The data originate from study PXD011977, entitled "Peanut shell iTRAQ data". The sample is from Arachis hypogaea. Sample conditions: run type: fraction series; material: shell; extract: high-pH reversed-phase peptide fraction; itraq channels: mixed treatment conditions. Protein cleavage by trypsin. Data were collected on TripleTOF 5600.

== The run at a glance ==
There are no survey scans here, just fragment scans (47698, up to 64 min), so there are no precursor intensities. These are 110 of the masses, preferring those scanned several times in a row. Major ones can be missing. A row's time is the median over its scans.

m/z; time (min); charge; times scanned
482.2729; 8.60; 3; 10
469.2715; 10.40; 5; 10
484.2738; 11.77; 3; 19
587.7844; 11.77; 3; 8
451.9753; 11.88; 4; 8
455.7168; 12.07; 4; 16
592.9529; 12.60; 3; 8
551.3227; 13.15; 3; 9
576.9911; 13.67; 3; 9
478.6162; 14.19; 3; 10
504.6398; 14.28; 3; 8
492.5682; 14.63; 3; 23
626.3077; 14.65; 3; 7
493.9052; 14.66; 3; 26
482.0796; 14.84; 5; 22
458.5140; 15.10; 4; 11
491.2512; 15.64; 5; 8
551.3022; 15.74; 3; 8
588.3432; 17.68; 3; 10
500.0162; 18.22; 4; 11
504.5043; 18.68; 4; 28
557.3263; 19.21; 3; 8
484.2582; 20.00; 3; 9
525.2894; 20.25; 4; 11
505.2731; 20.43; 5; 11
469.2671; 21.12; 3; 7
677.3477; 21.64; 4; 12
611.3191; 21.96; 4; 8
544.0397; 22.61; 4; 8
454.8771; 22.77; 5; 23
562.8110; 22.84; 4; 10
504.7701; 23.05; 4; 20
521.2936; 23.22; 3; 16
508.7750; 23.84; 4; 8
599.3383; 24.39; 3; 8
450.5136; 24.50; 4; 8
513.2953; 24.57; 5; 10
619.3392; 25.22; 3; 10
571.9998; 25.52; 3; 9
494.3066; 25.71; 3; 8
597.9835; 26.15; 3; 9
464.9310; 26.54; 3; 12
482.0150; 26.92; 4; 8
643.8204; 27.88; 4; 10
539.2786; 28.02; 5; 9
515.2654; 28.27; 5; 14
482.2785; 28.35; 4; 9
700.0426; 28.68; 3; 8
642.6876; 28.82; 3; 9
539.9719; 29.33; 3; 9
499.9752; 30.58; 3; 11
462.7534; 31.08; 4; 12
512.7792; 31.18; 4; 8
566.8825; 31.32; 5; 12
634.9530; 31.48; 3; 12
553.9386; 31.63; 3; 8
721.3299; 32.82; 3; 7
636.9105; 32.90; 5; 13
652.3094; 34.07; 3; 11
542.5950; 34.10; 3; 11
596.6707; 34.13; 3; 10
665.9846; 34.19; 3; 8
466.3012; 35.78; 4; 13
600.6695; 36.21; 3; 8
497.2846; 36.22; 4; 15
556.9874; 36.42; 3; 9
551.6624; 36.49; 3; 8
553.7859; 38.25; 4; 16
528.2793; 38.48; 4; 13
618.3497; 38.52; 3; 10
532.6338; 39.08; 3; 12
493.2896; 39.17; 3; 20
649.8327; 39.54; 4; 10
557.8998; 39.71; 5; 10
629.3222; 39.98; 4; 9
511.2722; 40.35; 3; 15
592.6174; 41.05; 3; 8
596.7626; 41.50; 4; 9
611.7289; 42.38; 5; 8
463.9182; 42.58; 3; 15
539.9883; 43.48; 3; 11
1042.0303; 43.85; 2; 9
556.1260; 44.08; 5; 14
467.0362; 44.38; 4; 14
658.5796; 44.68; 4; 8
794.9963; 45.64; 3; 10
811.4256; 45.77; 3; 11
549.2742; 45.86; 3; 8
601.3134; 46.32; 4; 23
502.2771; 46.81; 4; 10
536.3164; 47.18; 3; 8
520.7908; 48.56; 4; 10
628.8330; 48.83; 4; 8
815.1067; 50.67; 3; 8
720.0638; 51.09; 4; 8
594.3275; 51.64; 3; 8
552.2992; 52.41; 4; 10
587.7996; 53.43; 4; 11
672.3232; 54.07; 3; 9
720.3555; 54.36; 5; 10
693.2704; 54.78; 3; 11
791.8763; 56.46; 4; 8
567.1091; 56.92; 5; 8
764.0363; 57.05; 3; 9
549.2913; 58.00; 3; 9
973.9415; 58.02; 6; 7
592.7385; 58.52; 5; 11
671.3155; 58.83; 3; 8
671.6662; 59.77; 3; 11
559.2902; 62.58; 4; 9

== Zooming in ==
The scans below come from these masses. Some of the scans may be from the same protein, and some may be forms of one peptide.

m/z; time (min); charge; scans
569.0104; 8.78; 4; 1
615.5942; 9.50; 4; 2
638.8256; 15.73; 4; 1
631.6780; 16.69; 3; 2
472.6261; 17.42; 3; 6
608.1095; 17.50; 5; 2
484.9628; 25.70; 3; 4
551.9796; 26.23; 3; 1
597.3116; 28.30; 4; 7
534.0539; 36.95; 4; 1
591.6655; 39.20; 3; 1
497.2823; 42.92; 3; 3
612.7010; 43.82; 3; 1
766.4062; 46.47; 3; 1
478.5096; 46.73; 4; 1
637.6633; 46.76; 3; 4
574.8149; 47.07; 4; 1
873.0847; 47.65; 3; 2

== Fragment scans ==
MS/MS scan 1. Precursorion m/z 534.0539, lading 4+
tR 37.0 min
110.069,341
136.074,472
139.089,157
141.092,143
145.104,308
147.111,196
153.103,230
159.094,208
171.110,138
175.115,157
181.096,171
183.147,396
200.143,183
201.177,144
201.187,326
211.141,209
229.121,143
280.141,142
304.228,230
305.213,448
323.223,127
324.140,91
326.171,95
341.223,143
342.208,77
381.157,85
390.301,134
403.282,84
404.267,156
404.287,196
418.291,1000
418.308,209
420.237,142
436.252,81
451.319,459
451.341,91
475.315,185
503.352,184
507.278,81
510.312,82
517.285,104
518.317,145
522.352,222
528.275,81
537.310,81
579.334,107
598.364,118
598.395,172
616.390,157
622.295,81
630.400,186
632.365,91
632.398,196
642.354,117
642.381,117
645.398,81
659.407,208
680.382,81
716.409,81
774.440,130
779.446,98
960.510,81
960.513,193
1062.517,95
Fragment assignments: 451.319 -> y1 +K[iTRAQ8plex], 522.352 -> y2 +A, 659.407 -> y3 +H, 774.440 -> y4 +D, 960.513 -> y5 +W, 537.310 -> y6(2+) +L, 642.381 -> y8(2+) +PL, 418.291 -> b1 +[iTRAQ8plex]-L, 616.390 -> b3 +PT, 779.446 -> b4 +Y, 598.395 -> b3-H2O, 390.301 -> a1, 510.312 -> PLLW internal, 528.275 -> LLWD internal, 110.069 -> imm H, 136.074 -> imm Y, 159.094 -> imm W, 305.213 -> whole tag
Sequences that fit: {"[iTRAQ8plex]-LPTYAPLLWDHAK[iTRAQ8plex]": 0.99}

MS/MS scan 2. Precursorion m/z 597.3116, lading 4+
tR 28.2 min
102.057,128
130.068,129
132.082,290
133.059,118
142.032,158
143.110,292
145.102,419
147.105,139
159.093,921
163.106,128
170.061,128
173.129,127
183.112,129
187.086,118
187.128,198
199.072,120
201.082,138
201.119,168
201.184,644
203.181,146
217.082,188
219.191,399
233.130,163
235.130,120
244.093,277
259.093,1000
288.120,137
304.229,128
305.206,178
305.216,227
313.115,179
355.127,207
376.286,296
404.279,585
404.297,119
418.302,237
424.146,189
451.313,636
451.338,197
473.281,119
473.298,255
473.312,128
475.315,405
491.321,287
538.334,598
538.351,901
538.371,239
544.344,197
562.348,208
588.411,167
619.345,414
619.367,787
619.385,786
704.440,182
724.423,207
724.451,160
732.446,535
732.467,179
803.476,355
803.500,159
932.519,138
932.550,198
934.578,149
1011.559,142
Fragment assignments: 451.313 -> y1 +K[iTRAQ8plex], 538.351 -> y2 +S, 724.423 -> y3 +W, 1011.559 -> y6 +SEA, 404.279 -> b1 +[iTRAQ8plex]-V, 491.321 -> b2 +S, 562.348 -> b3 +A, 619.367 -> b4 +G, 732.446 -> b5 +L, 803.500 -> b6 +A, 932.550 -> b7 +E, 473.298 -> b2-H2O, 544.344 -> b3-H2O, 376.286 -> a1, 288.120 -> SEA internal, 102.057 -> imm E, 159.093 -> imm W, 305.216 -> whole tag
Sequences that fit: {"[iTRAQ8plex]-VSAGLAENQSLSEAWSK[iTRAQ8plex] with an M+1 precursor": 0.55, "[iTRAQ8plex]-VSAGLAEN[Deamidated]QSLSEAWSK[iTRAQ8plex]": 0.25, "[iTRAQ8plex]-VSAGLAENQ[Deamidated]SLSEAWSK[iTRAQ8plex]": 0.10}

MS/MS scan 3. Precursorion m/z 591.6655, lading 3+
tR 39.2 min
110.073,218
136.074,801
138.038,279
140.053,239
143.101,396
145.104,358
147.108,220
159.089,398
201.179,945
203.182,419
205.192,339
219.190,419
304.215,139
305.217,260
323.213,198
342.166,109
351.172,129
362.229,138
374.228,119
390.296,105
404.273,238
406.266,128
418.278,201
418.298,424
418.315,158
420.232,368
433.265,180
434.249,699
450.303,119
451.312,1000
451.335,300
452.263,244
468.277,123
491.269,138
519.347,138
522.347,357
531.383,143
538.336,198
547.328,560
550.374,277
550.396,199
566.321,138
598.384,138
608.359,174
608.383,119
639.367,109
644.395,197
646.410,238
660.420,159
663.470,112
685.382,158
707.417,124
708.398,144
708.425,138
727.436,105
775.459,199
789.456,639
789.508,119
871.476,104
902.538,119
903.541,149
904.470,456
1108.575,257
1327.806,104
Fragment assignments: 451.312 -> y1 +K[iTRAQ8plex], 522.347 -> y2 +A, 708.398 -> y4 +DA, 871.476 -> y5 +Y, 434.249 -> b1 +[iTRAQ8plex]-E, 547.328 -> b2 +L, 660.420 -> b3 +I, 789.456 -> b4 +E, 902.538 -> b5 +L, 519.347 -> a2, 136.074 -> imm Y
Sequences that fit: {"[iTRAQ8plex]-ELIELYDAAK[iTRAQ8plex]": 0.95}

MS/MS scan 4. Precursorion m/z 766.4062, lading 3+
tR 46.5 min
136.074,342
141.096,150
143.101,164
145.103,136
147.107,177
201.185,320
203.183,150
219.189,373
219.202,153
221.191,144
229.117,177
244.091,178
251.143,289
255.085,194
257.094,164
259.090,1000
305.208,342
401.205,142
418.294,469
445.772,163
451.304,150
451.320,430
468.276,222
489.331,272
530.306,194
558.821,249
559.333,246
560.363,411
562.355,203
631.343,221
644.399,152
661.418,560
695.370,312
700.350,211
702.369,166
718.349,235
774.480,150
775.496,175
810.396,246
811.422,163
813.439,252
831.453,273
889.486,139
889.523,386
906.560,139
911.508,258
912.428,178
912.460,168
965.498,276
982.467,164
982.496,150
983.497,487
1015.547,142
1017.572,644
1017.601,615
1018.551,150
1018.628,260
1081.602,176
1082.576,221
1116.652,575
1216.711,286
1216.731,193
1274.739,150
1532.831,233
Fragment assignments: 451.320 -> y1 +K[iTRAQ8plex], 695.370 -> y3 +DE, 810.396 -> y4 +D, 982.496 -> y6 +AT, 1081.602 -> y7 +V, 418.294 -> b1 +[iTRAQ8plex]-L, 489.331 -> b2 +A, 560.363 -> b3 +A, 661.418 -> b4 +T, 774.480 -> b5 +L, 889.523 -> b6 +D, 1017.601 -> b7 +Q, 1116.652 -> b8 +V, 562.355 -> y2-H2O, 965.498 -> y6-NH3, 631.343 -> y9-H2O(2+), 401.205 -> ATLD internal, 305.208 -> whole tag, 775.496 -> b5+i, 983.497 -> y6+i
Sequences that fit: {"[iTRAQ8plex]-LAATLDQVVVATDDEK[iTRAQ8plex] with an M+1 precursor": 0.65}

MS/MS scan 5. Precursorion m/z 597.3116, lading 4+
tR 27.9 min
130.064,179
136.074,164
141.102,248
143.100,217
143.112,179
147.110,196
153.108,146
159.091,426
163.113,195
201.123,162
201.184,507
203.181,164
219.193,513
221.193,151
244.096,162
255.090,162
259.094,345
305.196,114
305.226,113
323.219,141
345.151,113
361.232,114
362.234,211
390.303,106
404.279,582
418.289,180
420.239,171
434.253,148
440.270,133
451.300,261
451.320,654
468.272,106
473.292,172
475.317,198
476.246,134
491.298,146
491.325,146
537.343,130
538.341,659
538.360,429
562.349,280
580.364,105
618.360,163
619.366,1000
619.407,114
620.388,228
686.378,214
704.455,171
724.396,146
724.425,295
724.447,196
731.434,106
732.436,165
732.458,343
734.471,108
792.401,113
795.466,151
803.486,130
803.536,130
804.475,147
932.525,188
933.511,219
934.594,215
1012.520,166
Fragment assignments: 451.320 -> y1 +K[iTRAQ8plex], 538.341 -> y2 +S, 724.425 -> y3 +W, 795.466 -> y4 +A, 404.279 -> b1 +[iTRAQ8plex]-V, 562.349 -> b3 +SA, 619.366 -> b4 +G, 732.458 -> b5 +L, 803.486 -> b6 +A, 932.525 -> b7 +E, 473.292 -> b2-H2O, 704.455 -> a5, 345.151 -> AWS internal, 159.091 -> imm W
Sequences that fit: {"[iTRAQ8plex]-VSAGLAENQSLSEAWSK[iTRAQ8plex] with an M+1 precursor": 0.40, "[iTRAQ8plex]-VSAGLAEN[Deamidated]QSLSEAWSK[iTRAQ8plex]": 0.25, "[iTRAQ8plex]-VSAGLAENQ[Deamidated]SLSEAWSK[iTRAQ8plex]": 0.10}

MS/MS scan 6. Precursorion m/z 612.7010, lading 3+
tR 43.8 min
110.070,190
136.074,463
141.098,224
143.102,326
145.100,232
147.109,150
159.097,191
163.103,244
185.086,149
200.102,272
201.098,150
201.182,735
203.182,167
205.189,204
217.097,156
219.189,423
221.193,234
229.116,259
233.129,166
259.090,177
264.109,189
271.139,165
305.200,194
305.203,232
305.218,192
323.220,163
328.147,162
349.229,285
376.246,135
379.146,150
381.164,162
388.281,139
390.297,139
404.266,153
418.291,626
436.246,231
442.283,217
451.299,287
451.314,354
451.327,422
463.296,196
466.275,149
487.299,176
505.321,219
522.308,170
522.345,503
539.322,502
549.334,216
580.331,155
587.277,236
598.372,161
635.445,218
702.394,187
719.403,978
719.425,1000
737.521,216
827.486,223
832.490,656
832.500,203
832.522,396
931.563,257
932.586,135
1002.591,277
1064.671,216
Fragment assignments: 451.314 -> y1 +K[iTRAQ8plex], 522.345 -> y2 +A, 635.445 -> y3 +L, 418.291 -> b1 +[iTRAQ8plex]-L, 505.321 -> b2 +S, 719.425 -> b4 +VD, 832.500 -> b5 +L, 931.563 -> b6 +V, 1002.591 -> b7 +A, 487.299 -> b2-H2O, 390.297 -> a1, 271.139 -> AQA internal, 305.203 -> whole tag
Sequences that fit: {"[iTRAQ8plex]-LSVDLVAQALAK[iTRAQ8plex]": 0.99}

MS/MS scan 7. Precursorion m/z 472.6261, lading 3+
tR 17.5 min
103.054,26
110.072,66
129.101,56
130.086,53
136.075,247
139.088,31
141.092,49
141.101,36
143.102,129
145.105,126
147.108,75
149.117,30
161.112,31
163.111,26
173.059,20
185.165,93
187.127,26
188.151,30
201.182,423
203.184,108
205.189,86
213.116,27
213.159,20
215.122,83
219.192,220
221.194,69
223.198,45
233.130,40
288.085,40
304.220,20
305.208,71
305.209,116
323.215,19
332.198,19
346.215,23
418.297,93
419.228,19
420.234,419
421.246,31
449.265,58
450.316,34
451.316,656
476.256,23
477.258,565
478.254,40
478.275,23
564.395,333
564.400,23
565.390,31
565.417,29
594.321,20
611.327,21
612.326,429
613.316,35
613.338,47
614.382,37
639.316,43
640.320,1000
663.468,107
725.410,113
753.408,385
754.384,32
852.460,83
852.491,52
Fragment assignments: 451.316 -> y1 +K[iTRAQ8plex], 564.400 -> y2 +I, 663.468 -> y3 +V, 420.234 -> b1 +[iTRAQ8plex]-N[Deamidated], 477.258 -> b2 +G, 640.320 -> b3 +Y, 753.408 -> b4 +I, 449.265 -> a2, 612.326 -> a3, 725.410 -> a4, 185.165 -> IV-CO internal, 213.159 -> IV internal, 136.075 -> imm Y, 305.209 -> whole tag, 478.254 -> b2+i, 613.338 -> a3+i
Sequences that fit: {"[iTRAQ8plex]-N[Deamidated]GYIVIK[iTRAQ8plex]": 0.99}

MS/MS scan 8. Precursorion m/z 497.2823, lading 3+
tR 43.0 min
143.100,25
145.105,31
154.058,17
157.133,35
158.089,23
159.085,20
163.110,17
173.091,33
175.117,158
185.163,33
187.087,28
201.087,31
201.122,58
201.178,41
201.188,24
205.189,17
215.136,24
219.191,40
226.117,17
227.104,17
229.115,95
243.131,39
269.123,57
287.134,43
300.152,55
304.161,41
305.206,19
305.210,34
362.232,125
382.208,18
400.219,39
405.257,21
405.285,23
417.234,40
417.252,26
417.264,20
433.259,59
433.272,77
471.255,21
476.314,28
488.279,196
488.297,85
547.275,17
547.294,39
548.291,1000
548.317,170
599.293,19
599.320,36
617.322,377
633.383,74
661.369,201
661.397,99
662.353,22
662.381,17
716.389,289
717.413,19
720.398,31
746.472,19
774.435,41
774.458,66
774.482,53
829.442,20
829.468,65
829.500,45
Fragment assignments: 175.117 -> y1 +R, 304.161 -> y2 +E, 417.252 -> y3 +L, 488.279 -> y4 +A, 617.322 -> y5 +E, 716.389 -> y6 +V, 829.468 -> y7 +L, 362.232 -> b1 +[iTRAQ8plex]-G, 433.272 -> b2 +A, 548.291 -> b3 +D, 661.369 -> b4 +I, 774.458 -> b5 +L, 158.089 -> y1-NH3, 287.134 -> y2-NH3, 400.219 -> y3-NH3, 471.255 -> y4-NH3, 599.320 -> y5-H2O, 300.152 -> y5-H2O(2+), 633.383 -> a4, 746.472 -> a5, 173.091 -> EA-CO internal, 201.087 -> EA internal, 201.122 -> DI-CO internal, 215.136 -> LE-CO internal, 229.115 -> DI internal, 243.131 -> LE internal, 305.210 -> whole tag, 662.381 -> b4+i
Sequences that fit: {"[iTRAQ8plex]-GADILVEALER": 0.99}

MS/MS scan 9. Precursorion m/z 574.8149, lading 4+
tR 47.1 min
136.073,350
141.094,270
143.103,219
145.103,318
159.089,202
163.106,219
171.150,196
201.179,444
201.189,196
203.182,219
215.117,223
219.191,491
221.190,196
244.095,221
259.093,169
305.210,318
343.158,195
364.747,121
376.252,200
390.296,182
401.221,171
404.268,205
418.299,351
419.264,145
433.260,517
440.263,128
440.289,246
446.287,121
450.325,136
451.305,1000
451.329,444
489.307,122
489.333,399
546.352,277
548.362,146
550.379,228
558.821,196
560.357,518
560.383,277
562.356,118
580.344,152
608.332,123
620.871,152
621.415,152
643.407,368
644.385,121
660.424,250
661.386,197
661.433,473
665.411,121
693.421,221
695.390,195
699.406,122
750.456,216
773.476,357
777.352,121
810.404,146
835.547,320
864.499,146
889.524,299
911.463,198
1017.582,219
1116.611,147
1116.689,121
Fragment assignments: 451.329 -> y1 +K[iTRAQ8plex], 580.344 -> y2 +E, 695.390 -> y3 +D, 810.404 -> y4 +D, 911.463 -> y5 +T, 418.299 -> b1 +[iTRAQ8plex]-L, 489.333 -> b2 +A, 560.383 -> b3 +A, 661.433 -> b4 +T, 889.524 -> b6 +LD, 1017.582 -> b7 +Q, 1116.689 -> b8 +V, 562.356 -> y2-H2O, 643.407 -> b4-H2O, 390.296 -> a1, 343.158 -> DQV internal, 305.210 -> whole tag
Sequences that fit: {"[iTRAQ8plex]-LAATLDQVVVATDDEK[iTRAQ8plex]": 0.99}

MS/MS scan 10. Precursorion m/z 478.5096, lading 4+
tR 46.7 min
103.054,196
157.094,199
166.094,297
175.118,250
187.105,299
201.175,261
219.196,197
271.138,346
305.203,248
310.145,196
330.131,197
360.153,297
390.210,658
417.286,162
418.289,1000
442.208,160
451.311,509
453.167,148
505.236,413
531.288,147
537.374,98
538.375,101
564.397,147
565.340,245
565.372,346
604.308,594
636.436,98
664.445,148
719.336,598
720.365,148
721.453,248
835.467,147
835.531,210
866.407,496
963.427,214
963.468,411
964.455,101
Fragment assignments: 175.118 -> y1 +R, 390.210 -> y3 +SQ, 505.236 -> y4 +D, 604.308 -> y5 +V, 719.336 -> y6 +D, 866.407 -> y7 +F, 963.468 -> y8 +P, 418.289 -> b1 +[iTRAQ8plex]-L, 565.372 -> b2 +F, 664.445 -> b3 +V, 721.453 -> b4 +G, 537.374 -> a2, 636.436 -> a3, 157.094 -> VG internal, 271.138 -> VGN internal, 330.131 -> DVD internal, 360.153 -> PFD internal, 964.455 -> y8+i
Sequences that fit: {"[iTRAQ8plex]-LFVGNLPFDVDSQR": 0.99}

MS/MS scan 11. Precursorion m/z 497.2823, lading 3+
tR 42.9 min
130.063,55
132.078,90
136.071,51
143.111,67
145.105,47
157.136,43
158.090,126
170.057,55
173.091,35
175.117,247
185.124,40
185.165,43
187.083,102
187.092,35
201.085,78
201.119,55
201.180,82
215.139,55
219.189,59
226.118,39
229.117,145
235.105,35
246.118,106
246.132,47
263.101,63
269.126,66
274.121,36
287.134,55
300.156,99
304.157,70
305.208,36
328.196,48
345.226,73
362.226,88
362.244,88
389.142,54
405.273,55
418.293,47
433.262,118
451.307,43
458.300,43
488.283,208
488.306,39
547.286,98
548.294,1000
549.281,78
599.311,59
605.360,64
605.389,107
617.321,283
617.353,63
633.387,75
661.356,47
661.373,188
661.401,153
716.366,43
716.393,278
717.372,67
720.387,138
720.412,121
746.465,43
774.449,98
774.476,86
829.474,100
Same precursor as scan 8 and at about the same time. The peaks in common include that scan's b4, b5, y1, y2, y4, y5, y6 and y7.
Fragment assignments: 175.117 -> y1 +R, 304.157 -> y2 +E, 488.283 -> y4 +AL, 617.321 -> y5 +E, 716.393 -> y6 +V, 829.474 -> y7 +L, 362.226 -> b1 +[iTRAQ8plex]-G, 433.262 -> b2 +A, 548.294 -> b3 +D, 661.373 -> b4 +I, 774.476 -> b5 +L, 158.090 -> y1-NH3, 287.134 -> y2-NH3, 599.311 -> y5-H2O, 300.156 -> y5-H2O(2+), 405.273 -> a2, 633.387 -> a4, 746.465 -> a5, 157.136 -> AL-CO internal, 173.091 -> EA-CO internal, 185.124 -> AL internal, 201.085 -> EA internal, 201.119 -> DI-CO internal, 229.117 -> DI internal, 305.208 -> whole tag
Sequences that fit: {"[iTRAQ8plex]-GADILVEALER": 0.99}

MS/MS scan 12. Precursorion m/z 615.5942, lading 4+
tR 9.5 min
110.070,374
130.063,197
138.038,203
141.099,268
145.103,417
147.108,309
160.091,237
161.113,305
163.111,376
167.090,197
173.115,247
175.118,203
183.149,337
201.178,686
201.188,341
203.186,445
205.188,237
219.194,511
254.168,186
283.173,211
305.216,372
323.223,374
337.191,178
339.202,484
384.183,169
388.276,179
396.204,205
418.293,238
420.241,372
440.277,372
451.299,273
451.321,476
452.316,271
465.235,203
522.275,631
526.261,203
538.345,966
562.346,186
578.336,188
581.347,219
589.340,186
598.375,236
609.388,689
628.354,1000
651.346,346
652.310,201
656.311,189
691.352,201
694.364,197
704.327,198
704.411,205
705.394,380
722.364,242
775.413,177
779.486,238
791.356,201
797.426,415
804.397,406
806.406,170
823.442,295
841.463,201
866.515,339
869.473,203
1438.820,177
Fragment assignments: 451.321 -> y1 +K[iTRAQ8plex], 538.345 -> y2 +S, 609.388 -> y3 +A, 779.486 -> y5 +GL, 866.515 -> y6 +S, 420.241 -> b1 +[iTRAQ8plex]-D, 651.346 -> b4 +SSG, 722.364 -> b5 +A, 823.442 -> b6 +T, 628.354 -> b7(2+) +K[iTRAQ8plex], 797.426 -> b10(2+) +PIQ, 869.473 -> b12(2+) +SG, 704.327 -> b5-H2O, 694.364 -> a5, 339.202 -> PIQ internal, 305.216 -> whole tag, 452.316 -> y1+i
Sequences that fit: {"[iTRAQ8plex]-DSSGATK[iTRAQ8plex]PIQSGLASK[iTRAQ8plex]": 0.99}

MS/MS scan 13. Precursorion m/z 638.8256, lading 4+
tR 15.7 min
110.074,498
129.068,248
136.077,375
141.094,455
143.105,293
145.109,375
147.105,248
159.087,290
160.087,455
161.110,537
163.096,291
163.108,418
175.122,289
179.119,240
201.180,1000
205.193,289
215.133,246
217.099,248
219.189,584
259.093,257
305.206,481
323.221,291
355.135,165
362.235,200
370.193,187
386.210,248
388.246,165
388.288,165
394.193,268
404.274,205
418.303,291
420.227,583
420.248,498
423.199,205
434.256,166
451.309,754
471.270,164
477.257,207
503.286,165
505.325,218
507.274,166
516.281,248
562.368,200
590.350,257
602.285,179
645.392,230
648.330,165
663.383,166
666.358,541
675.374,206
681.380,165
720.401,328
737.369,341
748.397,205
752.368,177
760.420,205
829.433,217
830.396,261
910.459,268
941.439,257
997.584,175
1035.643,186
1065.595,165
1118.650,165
Fragment assignments: nothing assigned
Sequences that fit: not identified

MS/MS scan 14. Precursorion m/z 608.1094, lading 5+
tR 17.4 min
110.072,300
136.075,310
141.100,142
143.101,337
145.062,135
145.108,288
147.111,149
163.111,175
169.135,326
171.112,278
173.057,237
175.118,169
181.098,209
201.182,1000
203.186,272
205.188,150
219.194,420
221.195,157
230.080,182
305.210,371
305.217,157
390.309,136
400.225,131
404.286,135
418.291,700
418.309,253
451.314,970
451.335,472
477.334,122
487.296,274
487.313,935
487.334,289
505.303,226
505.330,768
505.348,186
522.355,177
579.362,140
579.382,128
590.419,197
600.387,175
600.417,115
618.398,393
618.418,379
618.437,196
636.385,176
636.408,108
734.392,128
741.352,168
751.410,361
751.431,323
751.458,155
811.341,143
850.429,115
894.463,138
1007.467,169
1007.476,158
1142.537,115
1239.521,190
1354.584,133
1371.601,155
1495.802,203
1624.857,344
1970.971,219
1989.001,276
Fragment assignments: 451.314 -> y1 +K[iTRAQ8plex], 522.355 -> y2 +A, 579.382 -> y3 +G, 636.408 -> y4 +G, 751.431 -> y5 +N[Deamidated], 418.291 -> b1 +[iTRAQ8plex]-L, 505.330 -> b2 +S, 618.418 -> b3 +L, 1495.802 -> b11, 1624.857 -> b12 +E, 894.463 -> b13(2+) +Y, 1989.001 -> b15 +SN, 734.392 -> y5-NH3, 487.313 -> b2-H2O, 600.417 -> b3-H2O, 1970.971 -> b15-H2O, 390.309 -> a1, 477.334 -> a2, 590.419 -> a3, 145.062 -> N[Deamidated]G-CO internal, 173.057 -> N[Deamidated]G internal, 230.080 -> N[Deamidated]GG internal, 110.072 -> imm H, 136.075 -> imm Y, 305.210 -> whole tag
Sequences that fit: {"[iTRAQ8plex]-LSLPVGTDRDHEYSNPTVN[Deamidated]GGAK[iTRAQ8plex]": 0.90}

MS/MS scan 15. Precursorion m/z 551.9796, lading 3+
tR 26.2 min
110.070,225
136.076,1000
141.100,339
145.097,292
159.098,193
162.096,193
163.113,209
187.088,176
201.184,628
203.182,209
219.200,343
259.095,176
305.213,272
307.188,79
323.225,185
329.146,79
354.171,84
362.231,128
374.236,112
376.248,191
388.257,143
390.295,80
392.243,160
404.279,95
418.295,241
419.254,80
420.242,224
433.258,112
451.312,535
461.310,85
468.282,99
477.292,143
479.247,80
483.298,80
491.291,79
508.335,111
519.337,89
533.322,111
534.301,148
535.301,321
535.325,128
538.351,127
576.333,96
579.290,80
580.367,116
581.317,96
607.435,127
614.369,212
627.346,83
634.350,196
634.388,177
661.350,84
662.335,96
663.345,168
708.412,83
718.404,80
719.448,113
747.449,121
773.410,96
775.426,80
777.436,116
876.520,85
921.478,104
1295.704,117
Fragment assignments: 451.312 -> y1 +K[iTRAQ8plex], 614.369 -> y2 +Y, 777.436 -> y3 +Y, 535.301 -> b2 +[iTRAQ8plex]-TE, 634.350 -> b3 +V, 747.449 -> b4 +L, 719.448 -> a4, 136.076 -> imm Y, 305.213 -> whole tag
Sequences that fit: {"[iTRAQ8plex]-TEVLEYYK[iTRAQ8plex] with an M+1 precursor": 0.95}

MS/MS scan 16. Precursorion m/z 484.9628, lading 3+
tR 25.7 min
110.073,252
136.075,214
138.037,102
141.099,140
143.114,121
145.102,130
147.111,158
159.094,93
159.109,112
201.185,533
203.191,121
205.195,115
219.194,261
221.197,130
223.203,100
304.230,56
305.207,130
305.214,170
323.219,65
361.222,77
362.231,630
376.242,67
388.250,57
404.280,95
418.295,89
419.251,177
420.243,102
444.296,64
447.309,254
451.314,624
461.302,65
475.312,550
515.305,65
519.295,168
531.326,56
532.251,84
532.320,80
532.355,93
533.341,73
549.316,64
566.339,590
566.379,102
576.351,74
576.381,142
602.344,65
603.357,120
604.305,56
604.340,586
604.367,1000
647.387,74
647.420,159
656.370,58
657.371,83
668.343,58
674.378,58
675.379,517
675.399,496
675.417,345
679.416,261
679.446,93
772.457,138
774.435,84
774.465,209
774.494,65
Fragment assignments: 451.314 -> y1 +K[iTRAQ8plex], 566.339 -> y2 +D, 679.416 -> y3 +L, 362.231 -> b1 +[iTRAQ8plex]-G, 475.312 -> b2 +L, 604.367 -> b3 +E, 675.399 -> b4 +A, 774.465 -> b5 +V, 549.316 -> y2-NH3, 657.371 -> b4-H2O, 447.309 -> a2, 576.351 -> a3, 305.207 -> whole tag
Sequences that fit: {"[iTRAQ8plex]-GLEAVLDK[iTRAQ8plex]": 0.99}

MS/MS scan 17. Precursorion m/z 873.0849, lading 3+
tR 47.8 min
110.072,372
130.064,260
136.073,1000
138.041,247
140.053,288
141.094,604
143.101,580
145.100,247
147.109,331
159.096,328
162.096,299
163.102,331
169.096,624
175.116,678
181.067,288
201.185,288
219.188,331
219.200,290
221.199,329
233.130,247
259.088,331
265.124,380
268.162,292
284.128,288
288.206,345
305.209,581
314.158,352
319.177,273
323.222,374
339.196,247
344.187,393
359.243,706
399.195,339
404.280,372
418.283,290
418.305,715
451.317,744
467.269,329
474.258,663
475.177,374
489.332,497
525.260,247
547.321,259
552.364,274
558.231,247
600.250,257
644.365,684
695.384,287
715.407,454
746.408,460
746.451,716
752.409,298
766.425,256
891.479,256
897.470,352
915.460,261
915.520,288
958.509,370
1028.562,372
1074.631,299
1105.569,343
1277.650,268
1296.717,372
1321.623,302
Fragment assignments: nothing assigned
Sequences that fit: unassigned

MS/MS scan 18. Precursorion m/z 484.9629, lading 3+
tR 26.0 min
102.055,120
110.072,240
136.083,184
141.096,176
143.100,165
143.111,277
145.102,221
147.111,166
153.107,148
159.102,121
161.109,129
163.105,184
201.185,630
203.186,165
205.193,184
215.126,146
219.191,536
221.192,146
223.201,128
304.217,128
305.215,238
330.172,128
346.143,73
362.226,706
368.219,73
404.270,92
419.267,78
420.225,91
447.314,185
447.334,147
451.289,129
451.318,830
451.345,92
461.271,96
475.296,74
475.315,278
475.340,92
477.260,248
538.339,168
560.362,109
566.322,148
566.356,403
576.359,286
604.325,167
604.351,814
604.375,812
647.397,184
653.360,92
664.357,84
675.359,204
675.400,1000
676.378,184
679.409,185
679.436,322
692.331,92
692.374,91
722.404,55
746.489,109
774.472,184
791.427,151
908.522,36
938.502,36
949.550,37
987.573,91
Same precursor as scan 16 and at about the same time. The peaks in common include scan 16's b1, b2, b4, b5 and y1.
Fragment assignments: 451.318 -> y1 +K[iTRAQ8plex], 566.356 -> y2 +D, 679.436 -> y3 +L, 362.226 -> b1 +[iTRAQ8plex]-G, 475.315 -> b2 +L, 604.351 -> b3 +E, 675.400 -> b4 +A, 774.472 -> b5 +V, 447.314 -> a2, 576.359 -> a3, 647.397 -> a4, 102.055 -> imm E, 305.215 -> whole tag
Sequences that fit: {"[iTRAQ8plex]-GLEAVLDK[iTRAQ8plex]": 0.99}

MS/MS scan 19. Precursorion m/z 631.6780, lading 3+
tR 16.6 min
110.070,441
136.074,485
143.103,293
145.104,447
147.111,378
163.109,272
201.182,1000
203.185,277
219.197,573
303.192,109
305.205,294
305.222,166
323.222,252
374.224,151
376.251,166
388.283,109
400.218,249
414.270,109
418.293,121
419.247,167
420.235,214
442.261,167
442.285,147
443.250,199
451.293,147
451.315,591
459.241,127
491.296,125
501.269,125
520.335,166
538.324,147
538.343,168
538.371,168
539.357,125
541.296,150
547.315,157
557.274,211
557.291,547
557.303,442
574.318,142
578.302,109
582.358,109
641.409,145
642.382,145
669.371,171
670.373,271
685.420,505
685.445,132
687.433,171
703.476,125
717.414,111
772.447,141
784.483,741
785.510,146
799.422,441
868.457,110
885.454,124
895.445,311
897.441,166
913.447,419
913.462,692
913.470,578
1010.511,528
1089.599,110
Fragment assignments: 451.315 -> y1 +K[iTRAQ8plex], 538.343 -> y2 +S, 685.420 -> y3 +F, 784.483 -> y4 +V, 442.285 -> y5(2+) +V, 442.261 -> b1 +[iTRAQ8plex]-H, 557.303 -> b2 +D, 670.373 -> b3 +L, 799.422 -> b4 +E, 400.218 -> b4(2+), 913.470 -> b5 +N, 1010.511 -> b6 +P, 520.335 -> y2-H2O, 717.414 -> y10-H2O(2+), 895.445 -> b5-H2O, 669.371 -> b9-H2O(2+), 414.270 -> a1, 642.382 -> a3, 110.070 -> imm H
Sequences that fit: {"[iTRAQ8plex]-HDLENPVVFSK[iTRAQ8plex]": 0.99}

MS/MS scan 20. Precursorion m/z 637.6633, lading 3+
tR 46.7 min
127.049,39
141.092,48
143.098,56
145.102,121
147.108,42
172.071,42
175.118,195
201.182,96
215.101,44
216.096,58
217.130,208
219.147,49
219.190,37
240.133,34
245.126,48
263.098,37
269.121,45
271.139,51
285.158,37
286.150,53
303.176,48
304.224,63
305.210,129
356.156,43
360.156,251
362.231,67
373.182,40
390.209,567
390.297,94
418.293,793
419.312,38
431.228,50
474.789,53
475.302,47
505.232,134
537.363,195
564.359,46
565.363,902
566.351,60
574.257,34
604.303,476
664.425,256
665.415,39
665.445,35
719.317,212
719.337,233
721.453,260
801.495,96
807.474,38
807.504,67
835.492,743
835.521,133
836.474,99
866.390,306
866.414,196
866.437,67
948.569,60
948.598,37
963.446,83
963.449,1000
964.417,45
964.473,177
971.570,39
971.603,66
Same neutral mass as scan 10, in a different charge state and at about the same time. Shared peaks include that scan's b4, y1, y3, y4, y5, y6, y7 and y8.
Fragment assignments: 175.118 -> y1 +R, 303.176 -> y2 +Q, 390.209 -> y3 +S, 505.232 -> y4 +D, 604.303 -> y5 +V, 719.337 -> y6 +D, 866.390 -> y7 +F, 963.449 -> y8 +P, 418.293 -> b1 +[iTRAQ8plex]-L, 565.363 -> b2 +F, 664.425 -> b3 +V, 721.453 -> b4 +G, 835.492 -> b5 +N, 948.569 -> b6 +L, 286.150 -> y2-NH3, 373.182 -> y3-NH3, 390.297 -> a1, 537.363 -> a2, 807.504 -> a5, 172.071 -> GN internal, 215.101 -> DV internal, 216.096 -> SQ internal, 217.130 -> PF-CO internal, 245.126 -> PF internal, 263.098 -> FD internal, 271.139 -> VGN internal, 285.158 -> GNL internal, 360.156 -> PFD internal, 574.257 -> PFDVD internal, 305.210 -> whole tag
Sequences that fit: {"[iTRAQ8plex]-LFVGNLPFDVDSQR": 0.99}

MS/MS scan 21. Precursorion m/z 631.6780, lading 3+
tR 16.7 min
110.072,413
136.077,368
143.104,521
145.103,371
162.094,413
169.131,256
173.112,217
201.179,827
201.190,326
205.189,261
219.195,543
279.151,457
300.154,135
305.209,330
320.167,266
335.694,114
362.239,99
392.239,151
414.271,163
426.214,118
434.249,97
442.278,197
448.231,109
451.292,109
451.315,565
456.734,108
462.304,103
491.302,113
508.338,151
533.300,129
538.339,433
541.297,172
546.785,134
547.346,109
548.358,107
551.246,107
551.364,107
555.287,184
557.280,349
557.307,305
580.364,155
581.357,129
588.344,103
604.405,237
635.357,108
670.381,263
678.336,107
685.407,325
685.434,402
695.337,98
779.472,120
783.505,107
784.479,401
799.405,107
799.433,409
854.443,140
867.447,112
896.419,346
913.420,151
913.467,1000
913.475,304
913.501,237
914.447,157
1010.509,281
Same precursor as scan 19 and at about the same time. Recurring here: scan 19's b3, b4, b5, b6, y1, y2, y3 and y4.
Fragment assignments: 451.315 -> y1 +K[iTRAQ8plex], 538.339 -> y2 +S, 685.407 -> y3 +F, 784.479 -> y4 +V, 442.278 -> b1 +[iTRAQ8plex]-H, 557.307 -> b2 +D, 279.151 -> b2(2+), 670.381 -> b3 +L, 335.694 -> b3(2+), 799.433 -> b4 +E, 913.467 -> b5 +N, 1010.509 -> b6 +P, 555.287 -> b7(2+) +V, 896.419 -> b5-NH3, 448.231 -> b5-H2O(2+), 546.785 -> b7-NH3(2+), 414.271 -> a1, 110.072 -> imm H, 305.209 -> whole tag
Sequences that fit: {"[iTRAQ8plex]-HDLENPVVFSK[iTRAQ8plex]": 0.99}

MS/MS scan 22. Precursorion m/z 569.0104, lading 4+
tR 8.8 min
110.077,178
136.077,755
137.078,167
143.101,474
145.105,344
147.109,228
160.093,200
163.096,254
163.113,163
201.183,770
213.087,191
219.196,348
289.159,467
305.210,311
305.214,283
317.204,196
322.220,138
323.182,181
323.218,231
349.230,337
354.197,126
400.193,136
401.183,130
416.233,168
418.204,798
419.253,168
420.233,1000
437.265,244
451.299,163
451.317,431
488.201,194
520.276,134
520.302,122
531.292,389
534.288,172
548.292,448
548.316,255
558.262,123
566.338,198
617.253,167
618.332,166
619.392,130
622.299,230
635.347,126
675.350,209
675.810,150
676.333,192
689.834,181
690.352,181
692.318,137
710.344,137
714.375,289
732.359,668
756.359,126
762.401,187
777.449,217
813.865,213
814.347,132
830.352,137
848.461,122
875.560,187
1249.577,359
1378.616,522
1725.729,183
Fragment assignments: 289.159 -> y2 +NR, 418.204 -> y3 +E, 531.292 -> y4 +L, 618.332 -> y5 +S, 675.350 -> y6 +G, 732.359 -> y7 +G, 756.359 -> y13(2+), 813.865 -> y14(2+) +N[Deamidated], 1725.729 -> y15 +V, 420.233 -> b1 +[iTRAQ8plex]-D, 548.292 -> b2 +Q, 762.401 -> b4 +VN[Deamidated], 1249.577 -> b8, 1378.616 -> b9 +E, 689.834 -> b9(2+), 400.193 -> y3-H2O, 401.183 -> y3-NH3, 714.375 -> y7-H2O, 520.302 -> a2, 619.392 -> a3, 136.077 -> imm Y, 305.214 -> whole tag, 137.078 -> imm Y+i
Sequences that fit: {"[iTRAQ8plex]-DQVN[Deamidated]DRTDEYGGSLENR": 0.95}

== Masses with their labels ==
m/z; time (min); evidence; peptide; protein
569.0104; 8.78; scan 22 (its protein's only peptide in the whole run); [iTRAQ8plex]-DQVN[Deamidated]DRTDEYGGSLENR; NADH:flavin oxidoreductase/NADH oxidase N-terminal domain-containing protein (A0A444YVF5) (rests on one peptide)
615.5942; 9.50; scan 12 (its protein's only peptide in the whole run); [iTRAQ8plex]-DSSGATK[iTRAQ8plex]PIQSGLASK[iTRAQ8plex]; Amine oxidase (A0A445AAM6) (rests on one peptide)
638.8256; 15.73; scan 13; unlabelled; -
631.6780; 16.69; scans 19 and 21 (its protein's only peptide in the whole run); [iTRAQ8plex]-HDLENPVVFSK[iTRAQ8plex]; NADP-dependent oxidoreductase domain-containing protein (A0A445D194) (rests on one peptide)
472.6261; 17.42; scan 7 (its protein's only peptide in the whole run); [iTRAQ8plex]-N[Deamidated]GYIVIK[iTRAQ8plex]; IF5A (rests on one peptide)
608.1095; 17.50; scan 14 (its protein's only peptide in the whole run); [iTRAQ8plex]-LSLPVGTDRDHEYSNPTVN[Deamidated]GGAK[iTRAQ8plex]; Alpha/beta hydrolase fold-3 domain-containing protein (A0A444XW04) (rests on one peptide)
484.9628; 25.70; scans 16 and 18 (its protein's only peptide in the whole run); [iTRAQ8plex]-GLEAVLDK[iTRAQ8plex]; SEC7 domain-containing protein (A0A444ZAW5) (rests on one peptide)
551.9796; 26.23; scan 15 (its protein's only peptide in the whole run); [iTRAQ8plex]-TEVLEYYK[iTRAQ8plex] with an M+1 precursor; Thiamine pyrophosphokinase (A0A445E5W9) (rests on one peptide)
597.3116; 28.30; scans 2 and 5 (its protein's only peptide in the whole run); [iTRAQ8plex]-VSAGLAENQSLSEAWSK[iTRAQ8plex] with an M+1 precursor (modification uncertain); psbB (rests on one peptide)
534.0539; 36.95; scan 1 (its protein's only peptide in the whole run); [iTRAQ8plex]-LPTYAPLLWDHAK[iTRAQ8plex]; Thiamine pyrophosphokinase (A0A445E5W9) (rests on one peptide)
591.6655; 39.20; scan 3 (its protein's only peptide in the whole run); [iTRAQ8plex]-ELIELYDAAK[iTRAQ8plex]; Transcription elongation factor (A0A445B626) (rests on one peptide)
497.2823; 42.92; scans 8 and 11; [iTRAQ8plex]-GADILVEALER; Acetolactate synthase (A0A445C208)
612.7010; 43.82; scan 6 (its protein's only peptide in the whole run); [iTRAQ8plex]-LSVDLVAQALAK[iTRAQ8plex]; SET domain-containing protein (A0A444WVH7) (rests on one peptide)
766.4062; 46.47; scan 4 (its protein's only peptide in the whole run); [iTRAQ8plex]-LAATLDQVVVATDDEK[iTRAQ8plex] with an M+1 precursor (uncertain); 3-deoxy-manno-octulosonate cytidylyltransferase (A0A444Y4J8), if the peptide is right (rests on one peptide)
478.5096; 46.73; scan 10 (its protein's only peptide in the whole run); [iTRAQ8plex]-LFVGNLPFDVDSQR; RRM domain-containing protein (A0A445AT93) (rests on one peptide)
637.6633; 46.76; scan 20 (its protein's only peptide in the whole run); [iTRAQ8plex]-LFVGNLPFDVDSQR; RRM domain-containing protein (A0A445AT93) (rests on one peptide)
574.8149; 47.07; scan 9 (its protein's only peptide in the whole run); [iTRAQ8plex]-LAATLDQVVVATDDEK[iTRAQ8plex]; 3-deoxy-manno-octulosonate cytidylyltransferase (A0A444Y4J8) (rests on one peptide)
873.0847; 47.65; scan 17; unlabelled; -

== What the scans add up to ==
- Scans 1 and 15: 2 peptides of Thiamine pyrophosphokinase (Ahy_A02g005070, A0A445E5W9). These scans cover residues 37-49 and 95-102 of its 261 residues.